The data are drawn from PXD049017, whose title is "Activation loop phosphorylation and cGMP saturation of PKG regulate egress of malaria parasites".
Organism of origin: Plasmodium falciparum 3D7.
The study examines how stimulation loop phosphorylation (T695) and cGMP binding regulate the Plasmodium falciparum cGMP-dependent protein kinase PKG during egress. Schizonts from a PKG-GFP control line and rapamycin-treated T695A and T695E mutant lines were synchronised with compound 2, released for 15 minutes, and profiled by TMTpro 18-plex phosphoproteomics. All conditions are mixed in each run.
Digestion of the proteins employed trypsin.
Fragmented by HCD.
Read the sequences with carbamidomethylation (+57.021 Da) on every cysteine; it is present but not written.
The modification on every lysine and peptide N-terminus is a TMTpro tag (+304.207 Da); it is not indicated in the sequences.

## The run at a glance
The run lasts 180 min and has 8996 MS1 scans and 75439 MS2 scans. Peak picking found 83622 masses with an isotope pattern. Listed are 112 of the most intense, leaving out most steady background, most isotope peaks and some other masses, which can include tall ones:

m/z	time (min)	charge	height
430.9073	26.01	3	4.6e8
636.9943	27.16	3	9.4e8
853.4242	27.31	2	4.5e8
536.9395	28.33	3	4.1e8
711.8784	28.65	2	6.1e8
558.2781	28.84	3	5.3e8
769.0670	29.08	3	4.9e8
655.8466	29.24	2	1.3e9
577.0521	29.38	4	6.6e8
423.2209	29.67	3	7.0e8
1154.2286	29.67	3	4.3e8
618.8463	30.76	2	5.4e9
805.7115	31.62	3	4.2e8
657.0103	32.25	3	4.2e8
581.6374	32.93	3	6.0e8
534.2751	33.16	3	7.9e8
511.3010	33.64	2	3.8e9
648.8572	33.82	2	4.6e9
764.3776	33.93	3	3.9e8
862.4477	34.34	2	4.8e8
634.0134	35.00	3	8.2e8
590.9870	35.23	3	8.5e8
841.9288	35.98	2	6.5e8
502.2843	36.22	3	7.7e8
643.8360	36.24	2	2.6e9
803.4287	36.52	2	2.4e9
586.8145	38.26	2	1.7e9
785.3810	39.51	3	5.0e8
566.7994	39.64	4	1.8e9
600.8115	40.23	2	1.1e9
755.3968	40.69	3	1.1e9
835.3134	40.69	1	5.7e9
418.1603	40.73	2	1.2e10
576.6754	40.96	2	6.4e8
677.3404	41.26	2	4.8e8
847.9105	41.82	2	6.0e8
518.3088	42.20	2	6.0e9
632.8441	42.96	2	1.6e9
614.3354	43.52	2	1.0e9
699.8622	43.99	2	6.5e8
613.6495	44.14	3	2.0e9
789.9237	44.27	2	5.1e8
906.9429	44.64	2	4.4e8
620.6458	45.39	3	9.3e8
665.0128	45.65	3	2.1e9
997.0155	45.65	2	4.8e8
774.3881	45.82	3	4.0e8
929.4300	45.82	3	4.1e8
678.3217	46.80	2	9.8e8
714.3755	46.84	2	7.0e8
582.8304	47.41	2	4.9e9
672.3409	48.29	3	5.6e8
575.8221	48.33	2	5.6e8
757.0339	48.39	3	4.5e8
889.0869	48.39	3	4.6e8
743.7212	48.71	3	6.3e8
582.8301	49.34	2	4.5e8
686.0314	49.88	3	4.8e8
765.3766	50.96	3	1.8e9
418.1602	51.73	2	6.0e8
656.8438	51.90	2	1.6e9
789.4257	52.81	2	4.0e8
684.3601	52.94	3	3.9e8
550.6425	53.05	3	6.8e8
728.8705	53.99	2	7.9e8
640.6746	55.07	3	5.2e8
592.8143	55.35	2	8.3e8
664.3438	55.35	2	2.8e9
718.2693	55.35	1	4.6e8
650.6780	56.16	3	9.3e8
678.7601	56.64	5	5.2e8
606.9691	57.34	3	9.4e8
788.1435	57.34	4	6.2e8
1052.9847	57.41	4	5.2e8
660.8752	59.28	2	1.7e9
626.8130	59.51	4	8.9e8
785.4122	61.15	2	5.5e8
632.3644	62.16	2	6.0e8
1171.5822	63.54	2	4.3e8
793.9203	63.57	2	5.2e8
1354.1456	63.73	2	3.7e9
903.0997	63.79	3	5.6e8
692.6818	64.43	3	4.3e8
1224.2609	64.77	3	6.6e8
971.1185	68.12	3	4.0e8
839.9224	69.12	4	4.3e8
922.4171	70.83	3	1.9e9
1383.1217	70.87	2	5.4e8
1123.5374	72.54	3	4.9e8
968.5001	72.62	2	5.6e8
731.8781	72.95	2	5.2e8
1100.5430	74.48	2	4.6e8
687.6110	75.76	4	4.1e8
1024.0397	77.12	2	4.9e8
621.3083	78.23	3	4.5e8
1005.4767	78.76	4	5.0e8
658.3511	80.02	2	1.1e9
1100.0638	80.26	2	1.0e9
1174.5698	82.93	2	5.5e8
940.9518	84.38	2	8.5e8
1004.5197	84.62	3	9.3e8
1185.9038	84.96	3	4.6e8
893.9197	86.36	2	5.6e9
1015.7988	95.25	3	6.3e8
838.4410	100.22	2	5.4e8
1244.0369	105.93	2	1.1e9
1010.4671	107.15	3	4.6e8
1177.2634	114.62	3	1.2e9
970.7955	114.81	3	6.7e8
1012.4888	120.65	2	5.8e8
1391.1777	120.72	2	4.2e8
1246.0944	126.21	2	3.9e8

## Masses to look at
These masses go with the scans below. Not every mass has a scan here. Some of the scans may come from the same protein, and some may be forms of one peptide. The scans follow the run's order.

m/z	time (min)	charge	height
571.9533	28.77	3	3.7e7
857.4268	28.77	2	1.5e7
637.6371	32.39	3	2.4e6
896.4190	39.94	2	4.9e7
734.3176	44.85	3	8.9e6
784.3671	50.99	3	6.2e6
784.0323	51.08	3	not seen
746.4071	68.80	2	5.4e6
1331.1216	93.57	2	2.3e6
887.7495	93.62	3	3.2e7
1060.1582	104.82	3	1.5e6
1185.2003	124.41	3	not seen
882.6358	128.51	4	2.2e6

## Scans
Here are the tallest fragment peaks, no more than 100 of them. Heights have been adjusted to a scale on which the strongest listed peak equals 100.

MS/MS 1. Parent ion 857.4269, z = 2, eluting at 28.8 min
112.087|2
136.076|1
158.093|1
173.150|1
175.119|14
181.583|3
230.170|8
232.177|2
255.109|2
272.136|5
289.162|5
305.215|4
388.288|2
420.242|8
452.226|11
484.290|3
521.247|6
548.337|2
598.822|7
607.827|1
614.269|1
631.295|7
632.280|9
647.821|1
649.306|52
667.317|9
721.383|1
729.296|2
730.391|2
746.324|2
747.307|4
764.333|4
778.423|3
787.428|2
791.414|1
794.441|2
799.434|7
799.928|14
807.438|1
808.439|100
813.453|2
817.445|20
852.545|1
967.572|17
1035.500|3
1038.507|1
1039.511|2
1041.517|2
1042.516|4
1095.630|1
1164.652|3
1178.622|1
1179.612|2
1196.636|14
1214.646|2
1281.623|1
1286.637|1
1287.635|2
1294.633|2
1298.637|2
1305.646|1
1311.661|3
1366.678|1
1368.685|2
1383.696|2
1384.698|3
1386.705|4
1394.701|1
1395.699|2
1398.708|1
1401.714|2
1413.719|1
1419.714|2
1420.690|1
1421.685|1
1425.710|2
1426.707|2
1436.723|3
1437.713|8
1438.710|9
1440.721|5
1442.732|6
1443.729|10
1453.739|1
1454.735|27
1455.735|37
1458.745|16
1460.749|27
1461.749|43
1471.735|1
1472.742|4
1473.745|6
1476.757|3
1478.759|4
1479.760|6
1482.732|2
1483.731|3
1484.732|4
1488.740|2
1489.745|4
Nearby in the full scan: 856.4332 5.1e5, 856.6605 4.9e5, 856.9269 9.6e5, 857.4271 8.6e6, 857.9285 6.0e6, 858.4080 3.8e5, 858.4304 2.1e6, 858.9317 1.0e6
Sequence: DKDQS[Phospho]YNR (99%)
Annotation: y1 +R 175.119 | y2 +N 289.162 | y3 +Y 452.226 | b1 +D 420.242 | b2 +K 852.545 | b3 +D 967.572 | b4 +Q 1095.630 | y1-NH3 158.093 | y2-NH3 272.136 | y4-H3PO4 521.247 | y5-H3PO4 649.306 | y6-H3PO4 764.333 | y7-H3PO4 1196.636 | y7-H3PO4++ 598.822 | b5-H3PO4 1164.652 | b7-H3PO4++ 721.383 | precursor-H3PO4++ 808.439 | Imm-R-NH3 112.087 | Imm-Y 136.076 | whole tag 305.215

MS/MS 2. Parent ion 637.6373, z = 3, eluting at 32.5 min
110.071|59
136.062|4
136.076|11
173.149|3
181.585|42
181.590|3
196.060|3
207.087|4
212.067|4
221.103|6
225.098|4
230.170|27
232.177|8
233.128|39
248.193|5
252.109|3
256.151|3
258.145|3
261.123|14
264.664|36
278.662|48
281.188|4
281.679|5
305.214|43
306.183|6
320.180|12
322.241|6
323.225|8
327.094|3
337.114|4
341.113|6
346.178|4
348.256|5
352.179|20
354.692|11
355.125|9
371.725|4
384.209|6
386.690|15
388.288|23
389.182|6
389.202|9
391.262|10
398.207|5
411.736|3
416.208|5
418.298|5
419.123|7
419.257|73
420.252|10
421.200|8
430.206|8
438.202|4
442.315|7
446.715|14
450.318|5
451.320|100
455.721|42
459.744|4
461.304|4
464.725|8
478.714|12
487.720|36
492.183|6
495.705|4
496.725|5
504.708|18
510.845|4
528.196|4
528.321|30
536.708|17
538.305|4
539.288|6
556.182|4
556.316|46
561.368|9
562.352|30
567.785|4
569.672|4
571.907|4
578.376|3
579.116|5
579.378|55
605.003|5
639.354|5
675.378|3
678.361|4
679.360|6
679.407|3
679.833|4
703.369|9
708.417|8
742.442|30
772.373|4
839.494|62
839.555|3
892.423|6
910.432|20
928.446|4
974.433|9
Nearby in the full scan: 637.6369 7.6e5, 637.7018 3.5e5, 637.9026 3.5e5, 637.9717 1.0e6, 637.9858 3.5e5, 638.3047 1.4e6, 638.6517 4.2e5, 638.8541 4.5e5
Sequence: NHM[Oxidation]S[Phospho]SDPYQK (95%)
Annotation: y1 +K 451.320 | y2 +Q 579.378 | y3 +Y 742.442 | y3++ 371.725 | y4 +P 839.494 | y4++ 420.252 | b1 +N 419.257 | b2 +H 556.316 | b2++ 278.662 | b3++ +M[Oxidation] 352.179 | b6++ +S[Phospho]SD 536.708 | y2-H2O 561.368 | y2-NH3 562.352 | y2-NH3++ 281.679 | y4-NH3++ 411.736 | b2-H2O 538.305 | b2-NH3 539.288 | b3-CH4SO 639.354 | b4-H3PO4 772.373 | b4-H3PO4++ 386.690 | b5-H3PO4++ 430.206 | b6-H3PO4 974.433 | b6-H3PO4++ 487.720 | b6-NH3++ 528.196 | a1 391.262 | a2 528.321 | int(PY-CO) 233.128 | int(PY) 261.123 | int(PYQ) 389.182 | Imm-H 110.071 | Imm-Y 136.076 | whole tag 305.214

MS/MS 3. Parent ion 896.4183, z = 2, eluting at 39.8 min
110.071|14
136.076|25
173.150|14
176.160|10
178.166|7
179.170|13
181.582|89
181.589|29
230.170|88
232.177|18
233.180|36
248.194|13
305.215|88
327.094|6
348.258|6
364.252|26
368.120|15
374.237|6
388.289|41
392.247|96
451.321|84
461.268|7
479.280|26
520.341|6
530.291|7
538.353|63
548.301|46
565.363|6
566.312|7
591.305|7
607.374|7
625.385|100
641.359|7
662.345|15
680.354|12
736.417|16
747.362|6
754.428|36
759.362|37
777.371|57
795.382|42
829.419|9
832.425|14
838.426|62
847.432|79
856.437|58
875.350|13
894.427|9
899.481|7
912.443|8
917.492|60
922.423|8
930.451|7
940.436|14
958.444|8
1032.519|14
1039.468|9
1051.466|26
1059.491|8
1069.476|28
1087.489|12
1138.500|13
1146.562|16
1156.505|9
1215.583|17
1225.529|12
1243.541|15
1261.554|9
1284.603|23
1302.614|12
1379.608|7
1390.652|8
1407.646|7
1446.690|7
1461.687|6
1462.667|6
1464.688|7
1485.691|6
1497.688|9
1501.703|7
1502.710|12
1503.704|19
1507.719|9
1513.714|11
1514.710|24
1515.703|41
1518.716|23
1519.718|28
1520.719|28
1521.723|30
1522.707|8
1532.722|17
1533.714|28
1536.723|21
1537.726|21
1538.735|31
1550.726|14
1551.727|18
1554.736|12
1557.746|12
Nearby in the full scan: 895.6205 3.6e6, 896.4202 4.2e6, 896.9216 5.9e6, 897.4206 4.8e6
Sequence: SSS[Phospho]NDYESSK (99%)
Annotation: y1 +K 451.321 | y2 +S 538.353 | y3 +S 625.385 | y4 +E 754.428 | y5 +Y 917.492 | y6 +D 1032.519 | y7 +N 1146.562 | b1 +S 392.247 | b2 +S 479.280 | b5 +S[Phospho]ND 875.350 | y2-H2O 520.341 | y3-H2O 607.374 | y4-H2O 736.417 | y5-H2O 899.481 | y8-H3PO4 1215.583 | y9-H3PO4 1302.614 | b2-H2O 461.268 | b3-H3PO4 548.301 | b4-H3PO4 662.345 | b5-H3PO4 777.371 | b6-H3PO4 940.436 | b7-H3PO4 1069.476 | b8-H3PO4 1156.505 | b9-H3PO4 1243.541 | a1 364.252 | precursor-H3PO4++ 847.432 | Imm-Y 136.076 | whole tag 305.215

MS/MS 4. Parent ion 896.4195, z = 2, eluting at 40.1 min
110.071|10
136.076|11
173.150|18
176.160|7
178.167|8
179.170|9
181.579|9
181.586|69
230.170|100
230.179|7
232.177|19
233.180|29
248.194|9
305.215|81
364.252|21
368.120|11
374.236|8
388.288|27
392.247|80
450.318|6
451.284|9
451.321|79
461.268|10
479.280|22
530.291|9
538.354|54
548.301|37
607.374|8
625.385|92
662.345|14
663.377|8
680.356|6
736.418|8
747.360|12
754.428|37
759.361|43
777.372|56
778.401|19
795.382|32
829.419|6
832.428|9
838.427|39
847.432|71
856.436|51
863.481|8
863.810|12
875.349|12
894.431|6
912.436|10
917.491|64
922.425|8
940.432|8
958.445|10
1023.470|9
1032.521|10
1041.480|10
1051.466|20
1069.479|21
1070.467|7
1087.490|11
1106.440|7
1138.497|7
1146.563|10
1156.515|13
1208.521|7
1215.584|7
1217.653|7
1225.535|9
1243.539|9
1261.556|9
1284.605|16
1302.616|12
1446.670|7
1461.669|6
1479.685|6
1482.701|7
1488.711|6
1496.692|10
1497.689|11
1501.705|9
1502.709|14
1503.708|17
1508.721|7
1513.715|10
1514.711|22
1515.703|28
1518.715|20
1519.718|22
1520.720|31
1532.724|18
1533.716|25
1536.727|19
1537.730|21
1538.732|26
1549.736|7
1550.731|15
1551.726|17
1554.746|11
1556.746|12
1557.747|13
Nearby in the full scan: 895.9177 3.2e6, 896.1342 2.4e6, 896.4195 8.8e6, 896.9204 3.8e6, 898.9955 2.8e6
Same precursor as scan 3 and at about the same time. The peaks in common include that scan's b5, y1, y2, y3, y4, y5, y6 and y7.
Sequence: SSS[Phospho]NDYESSK (99%)
Annotation: y1 +K 451.321 | y2 +S 538.354 | y3 +S 625.385 | y4 +E 754.428 | y5 +Y 917.491 | y6 +D 1032.521 | y7 +N 1146.563 | b1 +S 392.247 | b2 +S 479.280 | b5 +S[Phospho]ND 875.349 | y3-H2O 607.374 | y4-H2O 736.418 | y8-H3PO4 1215.584 | y9-H3PO4 1302.616 | b2-H2O 461.268 | b3-H3PO4 548.301 | b4-H3PO4 662.345 | b5-H3PO4 777.372 | b6-H3PO4 940.432 | b7-H3PO4 1069.479 | b8-H3PO4 1156.515 | b9-H3PO4 1243.539 | a1 364.252 | a2 451.284 | precursor-H3PO4++ 847.432 | Imm-Y 136.076 | whole tag 305.215

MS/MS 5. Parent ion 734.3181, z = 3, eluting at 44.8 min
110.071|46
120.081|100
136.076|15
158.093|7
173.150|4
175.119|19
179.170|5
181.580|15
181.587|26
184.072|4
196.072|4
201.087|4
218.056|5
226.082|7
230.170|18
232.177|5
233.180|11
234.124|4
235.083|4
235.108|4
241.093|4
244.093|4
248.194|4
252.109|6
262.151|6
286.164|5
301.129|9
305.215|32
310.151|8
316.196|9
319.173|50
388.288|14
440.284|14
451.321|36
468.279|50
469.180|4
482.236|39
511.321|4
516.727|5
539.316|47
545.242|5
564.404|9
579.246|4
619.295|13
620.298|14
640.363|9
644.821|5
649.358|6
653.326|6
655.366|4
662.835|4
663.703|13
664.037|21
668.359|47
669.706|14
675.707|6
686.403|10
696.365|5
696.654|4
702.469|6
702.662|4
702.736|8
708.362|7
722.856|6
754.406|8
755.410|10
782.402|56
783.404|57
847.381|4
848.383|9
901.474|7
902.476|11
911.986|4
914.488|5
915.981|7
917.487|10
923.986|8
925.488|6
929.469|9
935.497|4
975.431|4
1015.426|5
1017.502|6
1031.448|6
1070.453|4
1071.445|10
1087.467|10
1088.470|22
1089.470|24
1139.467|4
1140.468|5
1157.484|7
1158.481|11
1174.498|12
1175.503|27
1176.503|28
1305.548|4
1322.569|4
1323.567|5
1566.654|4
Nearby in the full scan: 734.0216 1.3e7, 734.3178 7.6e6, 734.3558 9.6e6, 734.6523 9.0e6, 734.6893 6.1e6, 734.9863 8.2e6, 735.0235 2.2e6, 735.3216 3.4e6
Sequence: YAENFSGS[Phospho]NNNHYGSR (55%) / YAENFS[Phospho]GSNNNHYGSR (45%)
Annotation for the first candidate: y1 +R 175.119 | y2 +S 262.151 | y3 +G 319.173 | y4 +Y 482.236 | y5 +H 619.295 | y5++ 310.151 | y7 +NN 847.381 | b1 +Y 468.279 | b2 +A 539.316 | b3 +E 668.359 | b4 +N 782.402 | b5 +F 929.469 | y1-NH3 158.093 | y10-H3PO4 1087.467 | y11-H3PO4 1174.498 | a1 440.284 | a2 511.321 | a3 640.363 | a4 754.406 | a5 901.474 | int(AE) 201.087 | int(EN-H2O) 226.082 | int(FS) 235.108 | int(EN) 244.093 | int(NH) 252.109 | int(HY) 301.129 | Imm-H 110.071 | Imm-F 120.081 | Imm-Y 136.076 | whole tag 305.215

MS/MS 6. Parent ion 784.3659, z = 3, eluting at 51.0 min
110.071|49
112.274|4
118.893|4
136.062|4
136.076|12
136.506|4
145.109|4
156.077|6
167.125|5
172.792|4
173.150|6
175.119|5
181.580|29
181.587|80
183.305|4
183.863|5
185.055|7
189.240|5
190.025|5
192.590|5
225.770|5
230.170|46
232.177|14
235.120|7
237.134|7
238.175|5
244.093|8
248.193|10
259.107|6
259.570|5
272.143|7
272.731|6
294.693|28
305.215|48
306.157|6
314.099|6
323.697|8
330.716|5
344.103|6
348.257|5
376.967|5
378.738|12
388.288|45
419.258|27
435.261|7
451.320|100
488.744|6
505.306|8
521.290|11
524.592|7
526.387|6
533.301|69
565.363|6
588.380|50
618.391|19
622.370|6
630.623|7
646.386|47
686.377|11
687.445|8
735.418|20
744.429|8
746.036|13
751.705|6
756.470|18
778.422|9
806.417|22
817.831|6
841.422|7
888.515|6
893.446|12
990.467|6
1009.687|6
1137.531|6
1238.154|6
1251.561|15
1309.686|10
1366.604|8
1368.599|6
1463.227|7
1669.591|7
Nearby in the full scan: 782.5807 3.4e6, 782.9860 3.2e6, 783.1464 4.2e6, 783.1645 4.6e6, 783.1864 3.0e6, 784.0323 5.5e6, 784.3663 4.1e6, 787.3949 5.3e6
Sequence: NNICSNEDNMS[Phospho]VHK at M+1 (98%)
Annotation: y1 +K 451.320 | y2 +H 588.380 | y2++ 294.693 | y3 +V 687.445 | b1 +N 419.258 | b2 +N 533.301 | b3 +I 646.386 | b4 +C 806.417 | b5 +S 893.446 | b8 +NED 1251.561 | y4-H3PO4 756.470 | y4-H3PO4++ 378.738 | b6-NH3 990.467 | a2 505.306 | a3 618.391 | a4 778.422 | int(VH) 237.134 | int(NE) 244.093 | Imm-H 110.071 | whole tag 305.215

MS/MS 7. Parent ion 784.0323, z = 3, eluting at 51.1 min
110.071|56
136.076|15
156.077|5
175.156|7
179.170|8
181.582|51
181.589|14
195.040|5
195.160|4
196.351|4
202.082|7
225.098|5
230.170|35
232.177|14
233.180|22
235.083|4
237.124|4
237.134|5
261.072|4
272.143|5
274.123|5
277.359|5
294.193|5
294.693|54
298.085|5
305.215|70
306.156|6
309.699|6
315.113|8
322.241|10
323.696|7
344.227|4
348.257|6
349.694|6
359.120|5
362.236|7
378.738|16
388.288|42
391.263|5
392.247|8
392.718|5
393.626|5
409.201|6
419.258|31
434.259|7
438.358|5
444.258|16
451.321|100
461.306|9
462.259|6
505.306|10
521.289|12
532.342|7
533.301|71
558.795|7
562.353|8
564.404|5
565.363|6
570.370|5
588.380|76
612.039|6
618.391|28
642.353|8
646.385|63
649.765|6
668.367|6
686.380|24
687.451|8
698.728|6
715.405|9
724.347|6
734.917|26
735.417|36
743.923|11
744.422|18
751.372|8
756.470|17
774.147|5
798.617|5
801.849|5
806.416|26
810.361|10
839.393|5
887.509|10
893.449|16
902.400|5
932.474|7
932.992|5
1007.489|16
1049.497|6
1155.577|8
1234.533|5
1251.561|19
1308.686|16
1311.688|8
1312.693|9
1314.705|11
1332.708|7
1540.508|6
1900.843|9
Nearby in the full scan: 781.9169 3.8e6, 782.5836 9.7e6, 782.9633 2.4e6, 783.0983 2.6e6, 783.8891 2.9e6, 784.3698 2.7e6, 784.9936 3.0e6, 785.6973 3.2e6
Sequence: NNICSNEDNMS[Phospho]VHK (99%)
Annotation: y1 +K 451.321 | y2 +H 588.380 | y2++ 294.693 | y3 +V 687.451 | y3++ 344.227 | b1 +N 419.258 | b2 +N 533.301 | b3 +I 646.385 | b4 +C 806.416 | b5 +S 893.449 | b6 +N 1007.489 | b8 +ED 1251.561 | y2-H2O 570.370 | y4-H3PO4 756.470 | y4-H3PO4++ 378.738 | y5-H3PO4 887.509 | y5-H3PO4++ 444.258 | y7-H3PO4++ 558.795 | b8-NH3 1234.533 | a1 391.263 | a2 505.306 | a3 618.391 | precursor-H3PO4+++ 751.372 | int(SN) 202.082 | int(VH) 237.134 | int(IC) 274.123 | int(NED) 359.120 | Imm-H 110.071 | whole tag 305.215

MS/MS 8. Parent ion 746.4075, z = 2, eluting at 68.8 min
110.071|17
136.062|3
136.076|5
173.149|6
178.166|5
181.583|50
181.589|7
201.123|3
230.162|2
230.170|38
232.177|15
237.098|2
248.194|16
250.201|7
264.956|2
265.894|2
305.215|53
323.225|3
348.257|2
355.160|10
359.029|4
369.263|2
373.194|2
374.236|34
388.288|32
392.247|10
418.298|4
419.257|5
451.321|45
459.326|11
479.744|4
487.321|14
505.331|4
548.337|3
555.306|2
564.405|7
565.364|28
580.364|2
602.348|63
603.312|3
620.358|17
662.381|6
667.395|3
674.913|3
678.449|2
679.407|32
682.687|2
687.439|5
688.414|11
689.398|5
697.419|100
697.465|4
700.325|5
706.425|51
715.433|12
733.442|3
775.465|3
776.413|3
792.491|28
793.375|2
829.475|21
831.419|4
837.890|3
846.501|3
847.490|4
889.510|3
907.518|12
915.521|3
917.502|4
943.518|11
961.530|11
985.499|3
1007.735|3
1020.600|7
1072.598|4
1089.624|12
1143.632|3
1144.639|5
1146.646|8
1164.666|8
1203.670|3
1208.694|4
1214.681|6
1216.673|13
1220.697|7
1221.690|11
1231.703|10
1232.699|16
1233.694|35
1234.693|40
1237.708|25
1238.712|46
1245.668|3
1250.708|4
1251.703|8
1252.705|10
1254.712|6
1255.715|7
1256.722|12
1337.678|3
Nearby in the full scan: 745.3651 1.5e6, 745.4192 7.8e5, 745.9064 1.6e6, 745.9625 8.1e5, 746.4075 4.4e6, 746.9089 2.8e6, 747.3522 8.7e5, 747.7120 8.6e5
Sequence: S[Phospho]LDINNK (98%)
Annotation: y1 +K 451.321 | y2 +N 565.364 | y3 +N 679.407 | y4 +I 792.491 | y5 +D 907.518 | y6 +L 1020.600 | b3 +S[Phospho]LD 700.325 | y2-NH3 548.337 | y3-NH3 662.381 | y4-NH3 775.465 | y5-H2O 889.510 | b2-H3PO4 487.321 | b3-H3PO4 602.348 | b4-H3PO4 715.433 | b5-H3PO4 829.475 | b6-H3PO4 943.518 | precursor-H3PO4++ 697.419 | whole tag 305.215

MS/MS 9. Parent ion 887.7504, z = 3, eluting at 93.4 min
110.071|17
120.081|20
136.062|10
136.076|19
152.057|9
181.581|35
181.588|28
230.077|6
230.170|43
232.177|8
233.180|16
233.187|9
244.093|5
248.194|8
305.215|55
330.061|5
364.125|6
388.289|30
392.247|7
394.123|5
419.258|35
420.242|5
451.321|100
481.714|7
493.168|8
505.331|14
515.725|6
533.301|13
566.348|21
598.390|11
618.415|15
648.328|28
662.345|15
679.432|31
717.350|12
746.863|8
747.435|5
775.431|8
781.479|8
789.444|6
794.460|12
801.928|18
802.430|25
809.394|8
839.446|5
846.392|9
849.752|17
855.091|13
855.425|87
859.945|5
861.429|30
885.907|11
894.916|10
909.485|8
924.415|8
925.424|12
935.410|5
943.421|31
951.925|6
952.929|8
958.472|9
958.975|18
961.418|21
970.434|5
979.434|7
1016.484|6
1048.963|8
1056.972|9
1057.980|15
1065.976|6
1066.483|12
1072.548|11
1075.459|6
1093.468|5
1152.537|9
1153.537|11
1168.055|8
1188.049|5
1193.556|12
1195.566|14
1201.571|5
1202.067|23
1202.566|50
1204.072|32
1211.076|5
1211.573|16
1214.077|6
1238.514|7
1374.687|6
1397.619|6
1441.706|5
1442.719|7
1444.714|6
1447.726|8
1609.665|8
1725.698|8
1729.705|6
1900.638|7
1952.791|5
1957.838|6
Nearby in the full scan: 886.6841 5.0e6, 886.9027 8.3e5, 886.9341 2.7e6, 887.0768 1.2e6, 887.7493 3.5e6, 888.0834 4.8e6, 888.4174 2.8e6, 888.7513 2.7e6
Sequence: NNDS[Phospho]EDNFLRYDDIDK (99%)
Annotation: y1 +K 451.321 | y2 +D 566.348 | y3 +I 679.432 | y4 +D 794.460 | y5 +D 909.485 | y6 +Y 1072.548 | y10++ 801.928 | b1 +N 419.258 | b2 +N 533.301 | b3 +D 648.328 | y13-H3PO4++ 958.472 | b4-H3PO4 717.350 | b5-H3PO4 846.392 | b6-H3PO4 961.418 | b7-H3PO4 1075.459 | b15-H3PO4++ 1056.972 | precursor-H3PO4+++ 855.091 | int(YDD) 394.123 | Imm-F 120.081 | Imm-Y 136.076 | whole tag 305.215 | y10++ iso1 802.430 | y13-H3PO4++ iso1 958.975

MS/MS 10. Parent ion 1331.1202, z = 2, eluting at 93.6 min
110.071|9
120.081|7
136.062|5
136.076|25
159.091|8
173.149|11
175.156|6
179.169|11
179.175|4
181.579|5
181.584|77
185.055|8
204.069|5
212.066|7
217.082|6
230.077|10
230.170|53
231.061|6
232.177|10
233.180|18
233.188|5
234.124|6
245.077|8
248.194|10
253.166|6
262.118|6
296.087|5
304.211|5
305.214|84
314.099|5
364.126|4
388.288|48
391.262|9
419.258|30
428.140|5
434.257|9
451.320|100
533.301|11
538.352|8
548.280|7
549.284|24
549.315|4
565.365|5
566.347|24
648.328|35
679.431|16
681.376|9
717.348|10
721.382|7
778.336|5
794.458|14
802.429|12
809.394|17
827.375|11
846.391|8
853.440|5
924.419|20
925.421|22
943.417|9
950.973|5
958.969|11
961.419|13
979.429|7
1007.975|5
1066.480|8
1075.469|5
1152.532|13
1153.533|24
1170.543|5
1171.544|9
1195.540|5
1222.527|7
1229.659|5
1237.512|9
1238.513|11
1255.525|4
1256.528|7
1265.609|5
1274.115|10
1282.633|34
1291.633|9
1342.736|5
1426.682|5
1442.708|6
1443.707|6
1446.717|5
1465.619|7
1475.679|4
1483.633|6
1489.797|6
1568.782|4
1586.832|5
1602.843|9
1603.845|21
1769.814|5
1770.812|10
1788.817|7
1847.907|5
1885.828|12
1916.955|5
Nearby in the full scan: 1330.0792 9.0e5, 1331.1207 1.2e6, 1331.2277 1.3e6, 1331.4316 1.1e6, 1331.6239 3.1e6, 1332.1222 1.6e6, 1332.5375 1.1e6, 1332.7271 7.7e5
Same neutral mass as scan 9, at another charge and at about the same time. The peaks in common include scan 9's b1, b2, b3, y1, y2, y3 and y4.
Sequence: NNDS[Phospho]EDNFLRYDDIDK (99%)
Annotation: y1 +K 451.320 | y2 +D 566.347 | y3 +I 679.431 | y4 +D 794.458 | y10 1602.843 | b1 +N 419.258 | b2 +N 533.301 | b3 +D 648.328 | y2-NH3 549.315 | b4-H3PO4 717.348 | b5-H3PO4 846.391 | b6-H3PO4 961.419 | b7-H3PO4 1075.469 | b8-H3PO4 1222.527 | b12-H3PO4 1769.814 | a1 391.262 | int(LRYD) 548.280 | Imm-F 120.081 | Imm-Y 136.076 | whole tag 305.214 | b12-H3PO4 iso1 1770.812

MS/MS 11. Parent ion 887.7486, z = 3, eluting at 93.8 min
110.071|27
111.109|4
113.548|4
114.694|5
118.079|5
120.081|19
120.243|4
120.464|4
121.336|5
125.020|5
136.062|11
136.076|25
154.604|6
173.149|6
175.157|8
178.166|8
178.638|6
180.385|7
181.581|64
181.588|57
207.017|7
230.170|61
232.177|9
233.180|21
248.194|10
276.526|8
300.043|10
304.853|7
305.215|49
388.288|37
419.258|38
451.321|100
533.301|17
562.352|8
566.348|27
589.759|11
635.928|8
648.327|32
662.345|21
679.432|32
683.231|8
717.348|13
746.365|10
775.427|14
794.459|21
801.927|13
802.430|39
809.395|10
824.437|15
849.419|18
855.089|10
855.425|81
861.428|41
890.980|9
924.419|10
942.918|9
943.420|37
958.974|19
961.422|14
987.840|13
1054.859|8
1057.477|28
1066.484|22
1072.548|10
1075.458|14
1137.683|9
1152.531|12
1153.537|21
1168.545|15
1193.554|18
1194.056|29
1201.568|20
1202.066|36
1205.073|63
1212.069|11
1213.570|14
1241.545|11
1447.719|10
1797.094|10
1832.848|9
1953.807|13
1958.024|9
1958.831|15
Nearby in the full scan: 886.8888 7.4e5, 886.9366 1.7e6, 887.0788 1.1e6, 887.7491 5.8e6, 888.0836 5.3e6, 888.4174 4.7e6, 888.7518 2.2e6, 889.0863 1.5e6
The same neutral mass as scan 10, at another charge and at about the same time. Shared peaks include that scan's b1, b2, b3, y1, y2, y3 and y4.
Sequence: NNDS[Phospho]EDNFLRYDDIDK (99%)
Annotation: y1 +K 451.321 | y2 +D 566.348 | y3 +I 679.432 | y4 +D 794.459 | y6 +YD 1072.548 | y10++ 801.927 | b1 +N 419.258 | b2 +N 533.301 | b3 +D 648.327 | b4-H3PO4 717.348 | b6-H3PO4 961.422 | b7-H3PO4 1075.458 | b10-H3PO4++ 746.365 | b13-H3PO4++ 942.918 | precursor-H3PO4+++ 855.089 | Imm-F 120.081 | Imm-Y 136.076 | whole tag 305.215

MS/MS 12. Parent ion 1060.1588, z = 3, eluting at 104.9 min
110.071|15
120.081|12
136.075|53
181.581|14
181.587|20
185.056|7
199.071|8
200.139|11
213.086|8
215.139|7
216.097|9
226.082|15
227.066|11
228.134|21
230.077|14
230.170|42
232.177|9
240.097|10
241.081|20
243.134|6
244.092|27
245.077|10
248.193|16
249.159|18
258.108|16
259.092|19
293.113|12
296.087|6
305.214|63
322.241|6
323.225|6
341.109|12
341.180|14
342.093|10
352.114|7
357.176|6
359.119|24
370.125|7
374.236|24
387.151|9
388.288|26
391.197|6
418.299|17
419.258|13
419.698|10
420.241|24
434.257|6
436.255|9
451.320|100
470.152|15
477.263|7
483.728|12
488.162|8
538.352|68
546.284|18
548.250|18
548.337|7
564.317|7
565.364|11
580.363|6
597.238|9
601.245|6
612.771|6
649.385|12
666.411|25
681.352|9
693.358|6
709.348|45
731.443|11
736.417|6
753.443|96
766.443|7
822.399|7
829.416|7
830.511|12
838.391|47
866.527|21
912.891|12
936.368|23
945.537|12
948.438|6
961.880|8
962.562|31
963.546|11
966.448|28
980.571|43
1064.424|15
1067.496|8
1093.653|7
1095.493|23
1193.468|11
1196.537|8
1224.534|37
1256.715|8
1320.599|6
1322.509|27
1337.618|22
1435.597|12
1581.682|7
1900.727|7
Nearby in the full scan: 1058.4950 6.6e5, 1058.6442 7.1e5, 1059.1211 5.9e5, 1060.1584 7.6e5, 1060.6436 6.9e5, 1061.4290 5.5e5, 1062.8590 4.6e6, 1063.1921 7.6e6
Sequence: DGS[Phospho]YEQEEIEDNEYINISQSK (99%)
Annotation: y1 +K 451.320 | y2 +S 538.352 | y3 +Q 666.411 | y4 +S 753.443 | y5 +I 866.527 | y6 +N 980.571 | y7 +I 1093.653 | y8 +Y 1256.715 | b1 +D 420.241 | b2 +G 477.263 | b5 +S[Phospho]YE 936.368 | b6 +Q 1064.424 | b7 +E 1193.468 | b8 +E 1322.509 | b9 +I 1435.597 | y3-NH3 649.385 | y4-NH3 736.417 | y6-H2O 962.562 | y6-NH3 963.546 | b3-H3PO4 546.284 | b4-H3PO4 709.348 | b5-H3PO4 838.391 | b6-H3PO4 966.448 | b7-H3PO4 1095.493 | b8-H3PO4 1224.534 | b9-H3PO4 1337.618 | b11-H3PO4 1581.682 | int(IN-CO) 200.139 | int(EI-CO) 215.139 | int(SQ) 216.097 | int(NE-H2O) 226.082 | int(ED-H2O) 227.066 | int(IN) 228.134 | int(DN) 230.077 | int(EQ-H2O) 240.097 | int(EE-H2O) 241.081 | int(EI) 243.134 | int(NE) 244.092 | int(ED) 245.077 | int(EQ) 258.108 | int(EE) 259.092 | int(YE) 293.113 | int(EDN-H2O) 341.109 | int(EDN) 359.119 | int(EQE) 387.151 | int(YIN) 391.197 | int(EDNE) 488.162 | Imm-Y 136.075 | whole tag 305.214

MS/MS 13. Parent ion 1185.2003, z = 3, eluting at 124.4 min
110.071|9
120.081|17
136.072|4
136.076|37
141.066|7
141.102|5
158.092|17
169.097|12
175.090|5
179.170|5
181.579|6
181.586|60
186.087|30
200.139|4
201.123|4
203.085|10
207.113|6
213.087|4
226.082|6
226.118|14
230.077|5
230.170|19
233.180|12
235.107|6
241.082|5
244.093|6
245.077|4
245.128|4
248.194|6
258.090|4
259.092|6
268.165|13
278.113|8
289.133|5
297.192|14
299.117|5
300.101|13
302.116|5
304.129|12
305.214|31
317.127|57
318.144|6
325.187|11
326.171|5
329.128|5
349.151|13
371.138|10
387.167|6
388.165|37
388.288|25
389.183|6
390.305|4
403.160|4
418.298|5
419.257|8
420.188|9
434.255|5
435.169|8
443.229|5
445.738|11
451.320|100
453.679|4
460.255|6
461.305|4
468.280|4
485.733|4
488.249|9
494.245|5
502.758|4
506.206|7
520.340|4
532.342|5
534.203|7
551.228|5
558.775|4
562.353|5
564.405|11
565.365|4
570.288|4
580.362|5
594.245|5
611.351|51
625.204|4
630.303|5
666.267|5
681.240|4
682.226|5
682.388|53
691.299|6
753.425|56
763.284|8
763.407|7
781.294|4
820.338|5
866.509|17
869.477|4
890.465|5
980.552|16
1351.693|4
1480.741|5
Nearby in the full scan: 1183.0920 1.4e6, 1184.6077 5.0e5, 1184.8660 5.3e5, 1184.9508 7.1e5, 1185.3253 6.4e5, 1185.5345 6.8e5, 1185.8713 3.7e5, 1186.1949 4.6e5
Sequence: unknown

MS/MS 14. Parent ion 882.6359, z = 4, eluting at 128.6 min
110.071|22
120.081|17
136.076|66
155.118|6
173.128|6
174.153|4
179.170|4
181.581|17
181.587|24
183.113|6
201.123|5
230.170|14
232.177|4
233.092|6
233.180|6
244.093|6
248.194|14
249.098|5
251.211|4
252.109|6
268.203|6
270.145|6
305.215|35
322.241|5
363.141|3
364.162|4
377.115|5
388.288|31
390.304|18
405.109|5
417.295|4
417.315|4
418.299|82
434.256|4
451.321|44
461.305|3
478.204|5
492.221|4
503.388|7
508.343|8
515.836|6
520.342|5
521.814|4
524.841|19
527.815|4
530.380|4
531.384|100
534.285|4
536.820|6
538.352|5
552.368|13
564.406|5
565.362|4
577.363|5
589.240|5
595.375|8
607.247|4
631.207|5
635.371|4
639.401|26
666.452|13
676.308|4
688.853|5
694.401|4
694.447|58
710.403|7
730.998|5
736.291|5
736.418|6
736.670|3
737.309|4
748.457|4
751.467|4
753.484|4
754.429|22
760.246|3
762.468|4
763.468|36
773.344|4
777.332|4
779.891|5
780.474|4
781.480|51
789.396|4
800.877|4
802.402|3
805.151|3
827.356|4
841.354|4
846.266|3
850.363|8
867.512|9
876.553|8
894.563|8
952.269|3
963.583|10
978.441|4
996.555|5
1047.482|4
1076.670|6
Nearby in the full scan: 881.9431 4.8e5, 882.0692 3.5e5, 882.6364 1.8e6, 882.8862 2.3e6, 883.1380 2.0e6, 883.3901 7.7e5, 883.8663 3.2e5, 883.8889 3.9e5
Sequence: no reliable match

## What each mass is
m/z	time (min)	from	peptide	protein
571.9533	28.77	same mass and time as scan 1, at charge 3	DKDQS[Phospho]YNR	Structural maintenance of chromosomes protein 1, putative (Q8II57)
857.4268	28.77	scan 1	DKDQS[Phospho]YNR	Structural maintenance of chromosomes protein 1, putative (Q8II57)
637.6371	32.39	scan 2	NHM[Oxidation]S[Phospho]SDPYQK	Structural maintenance of chromosomes protein 1, putative (Q8II57)
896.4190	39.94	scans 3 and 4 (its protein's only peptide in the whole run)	SSS[Phospho]NDYESSK	Exportin-T (A0A5K1K8Q1) (rests on one peptide)
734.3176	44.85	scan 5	YAENFSGS[Phospho]NNNHYGSR (site uncertain)	Structural maintenance of chromosomes protein 1, putative (Q8II57)
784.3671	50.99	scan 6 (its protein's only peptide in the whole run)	NNICSNEDNMS[Phospho]VHK at M+1	Uncharacterized protein (C6KT33) (rests on one peptide)
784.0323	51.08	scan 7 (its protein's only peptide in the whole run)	NNICSNEDNMS[Phospho]VHK	Uncharacterized protein (C6KT33) (rests on one peptide)
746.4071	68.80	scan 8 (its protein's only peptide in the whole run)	S[Phospho]LDINNK	Protein transport protein SEC20, putative (A0A5K1K9E7) (rests on one peptide)
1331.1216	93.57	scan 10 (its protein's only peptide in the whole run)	NNDS[Phospho]EDNFLRYDDIDK	SAYSvFN domain-containing protein, putative (Q8IB87) (rests on one peptide)
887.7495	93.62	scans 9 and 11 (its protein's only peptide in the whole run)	NNDS[Phospho]EDNFLRYDDIDK	SAYSvFN domain-containing protein, putative (Q8IB87) (rests on one peptide)
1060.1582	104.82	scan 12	DGS[Phospho]YEQEEIEDNEYINISQSK	Structural maintenance of chromosomes protein 1, putative (Q8II57)
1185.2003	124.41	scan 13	unknown	-
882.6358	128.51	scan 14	unknown	-

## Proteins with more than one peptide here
- Scans 1, 2, 5 and 12: 4 peptides of Structural maintenance of chromosomes protein 1, putative (PF3D7_1130700, Q8II57). These scans cover residues 158-173, 187-207, 243-250 and 1505-1514 of its 1818 residues.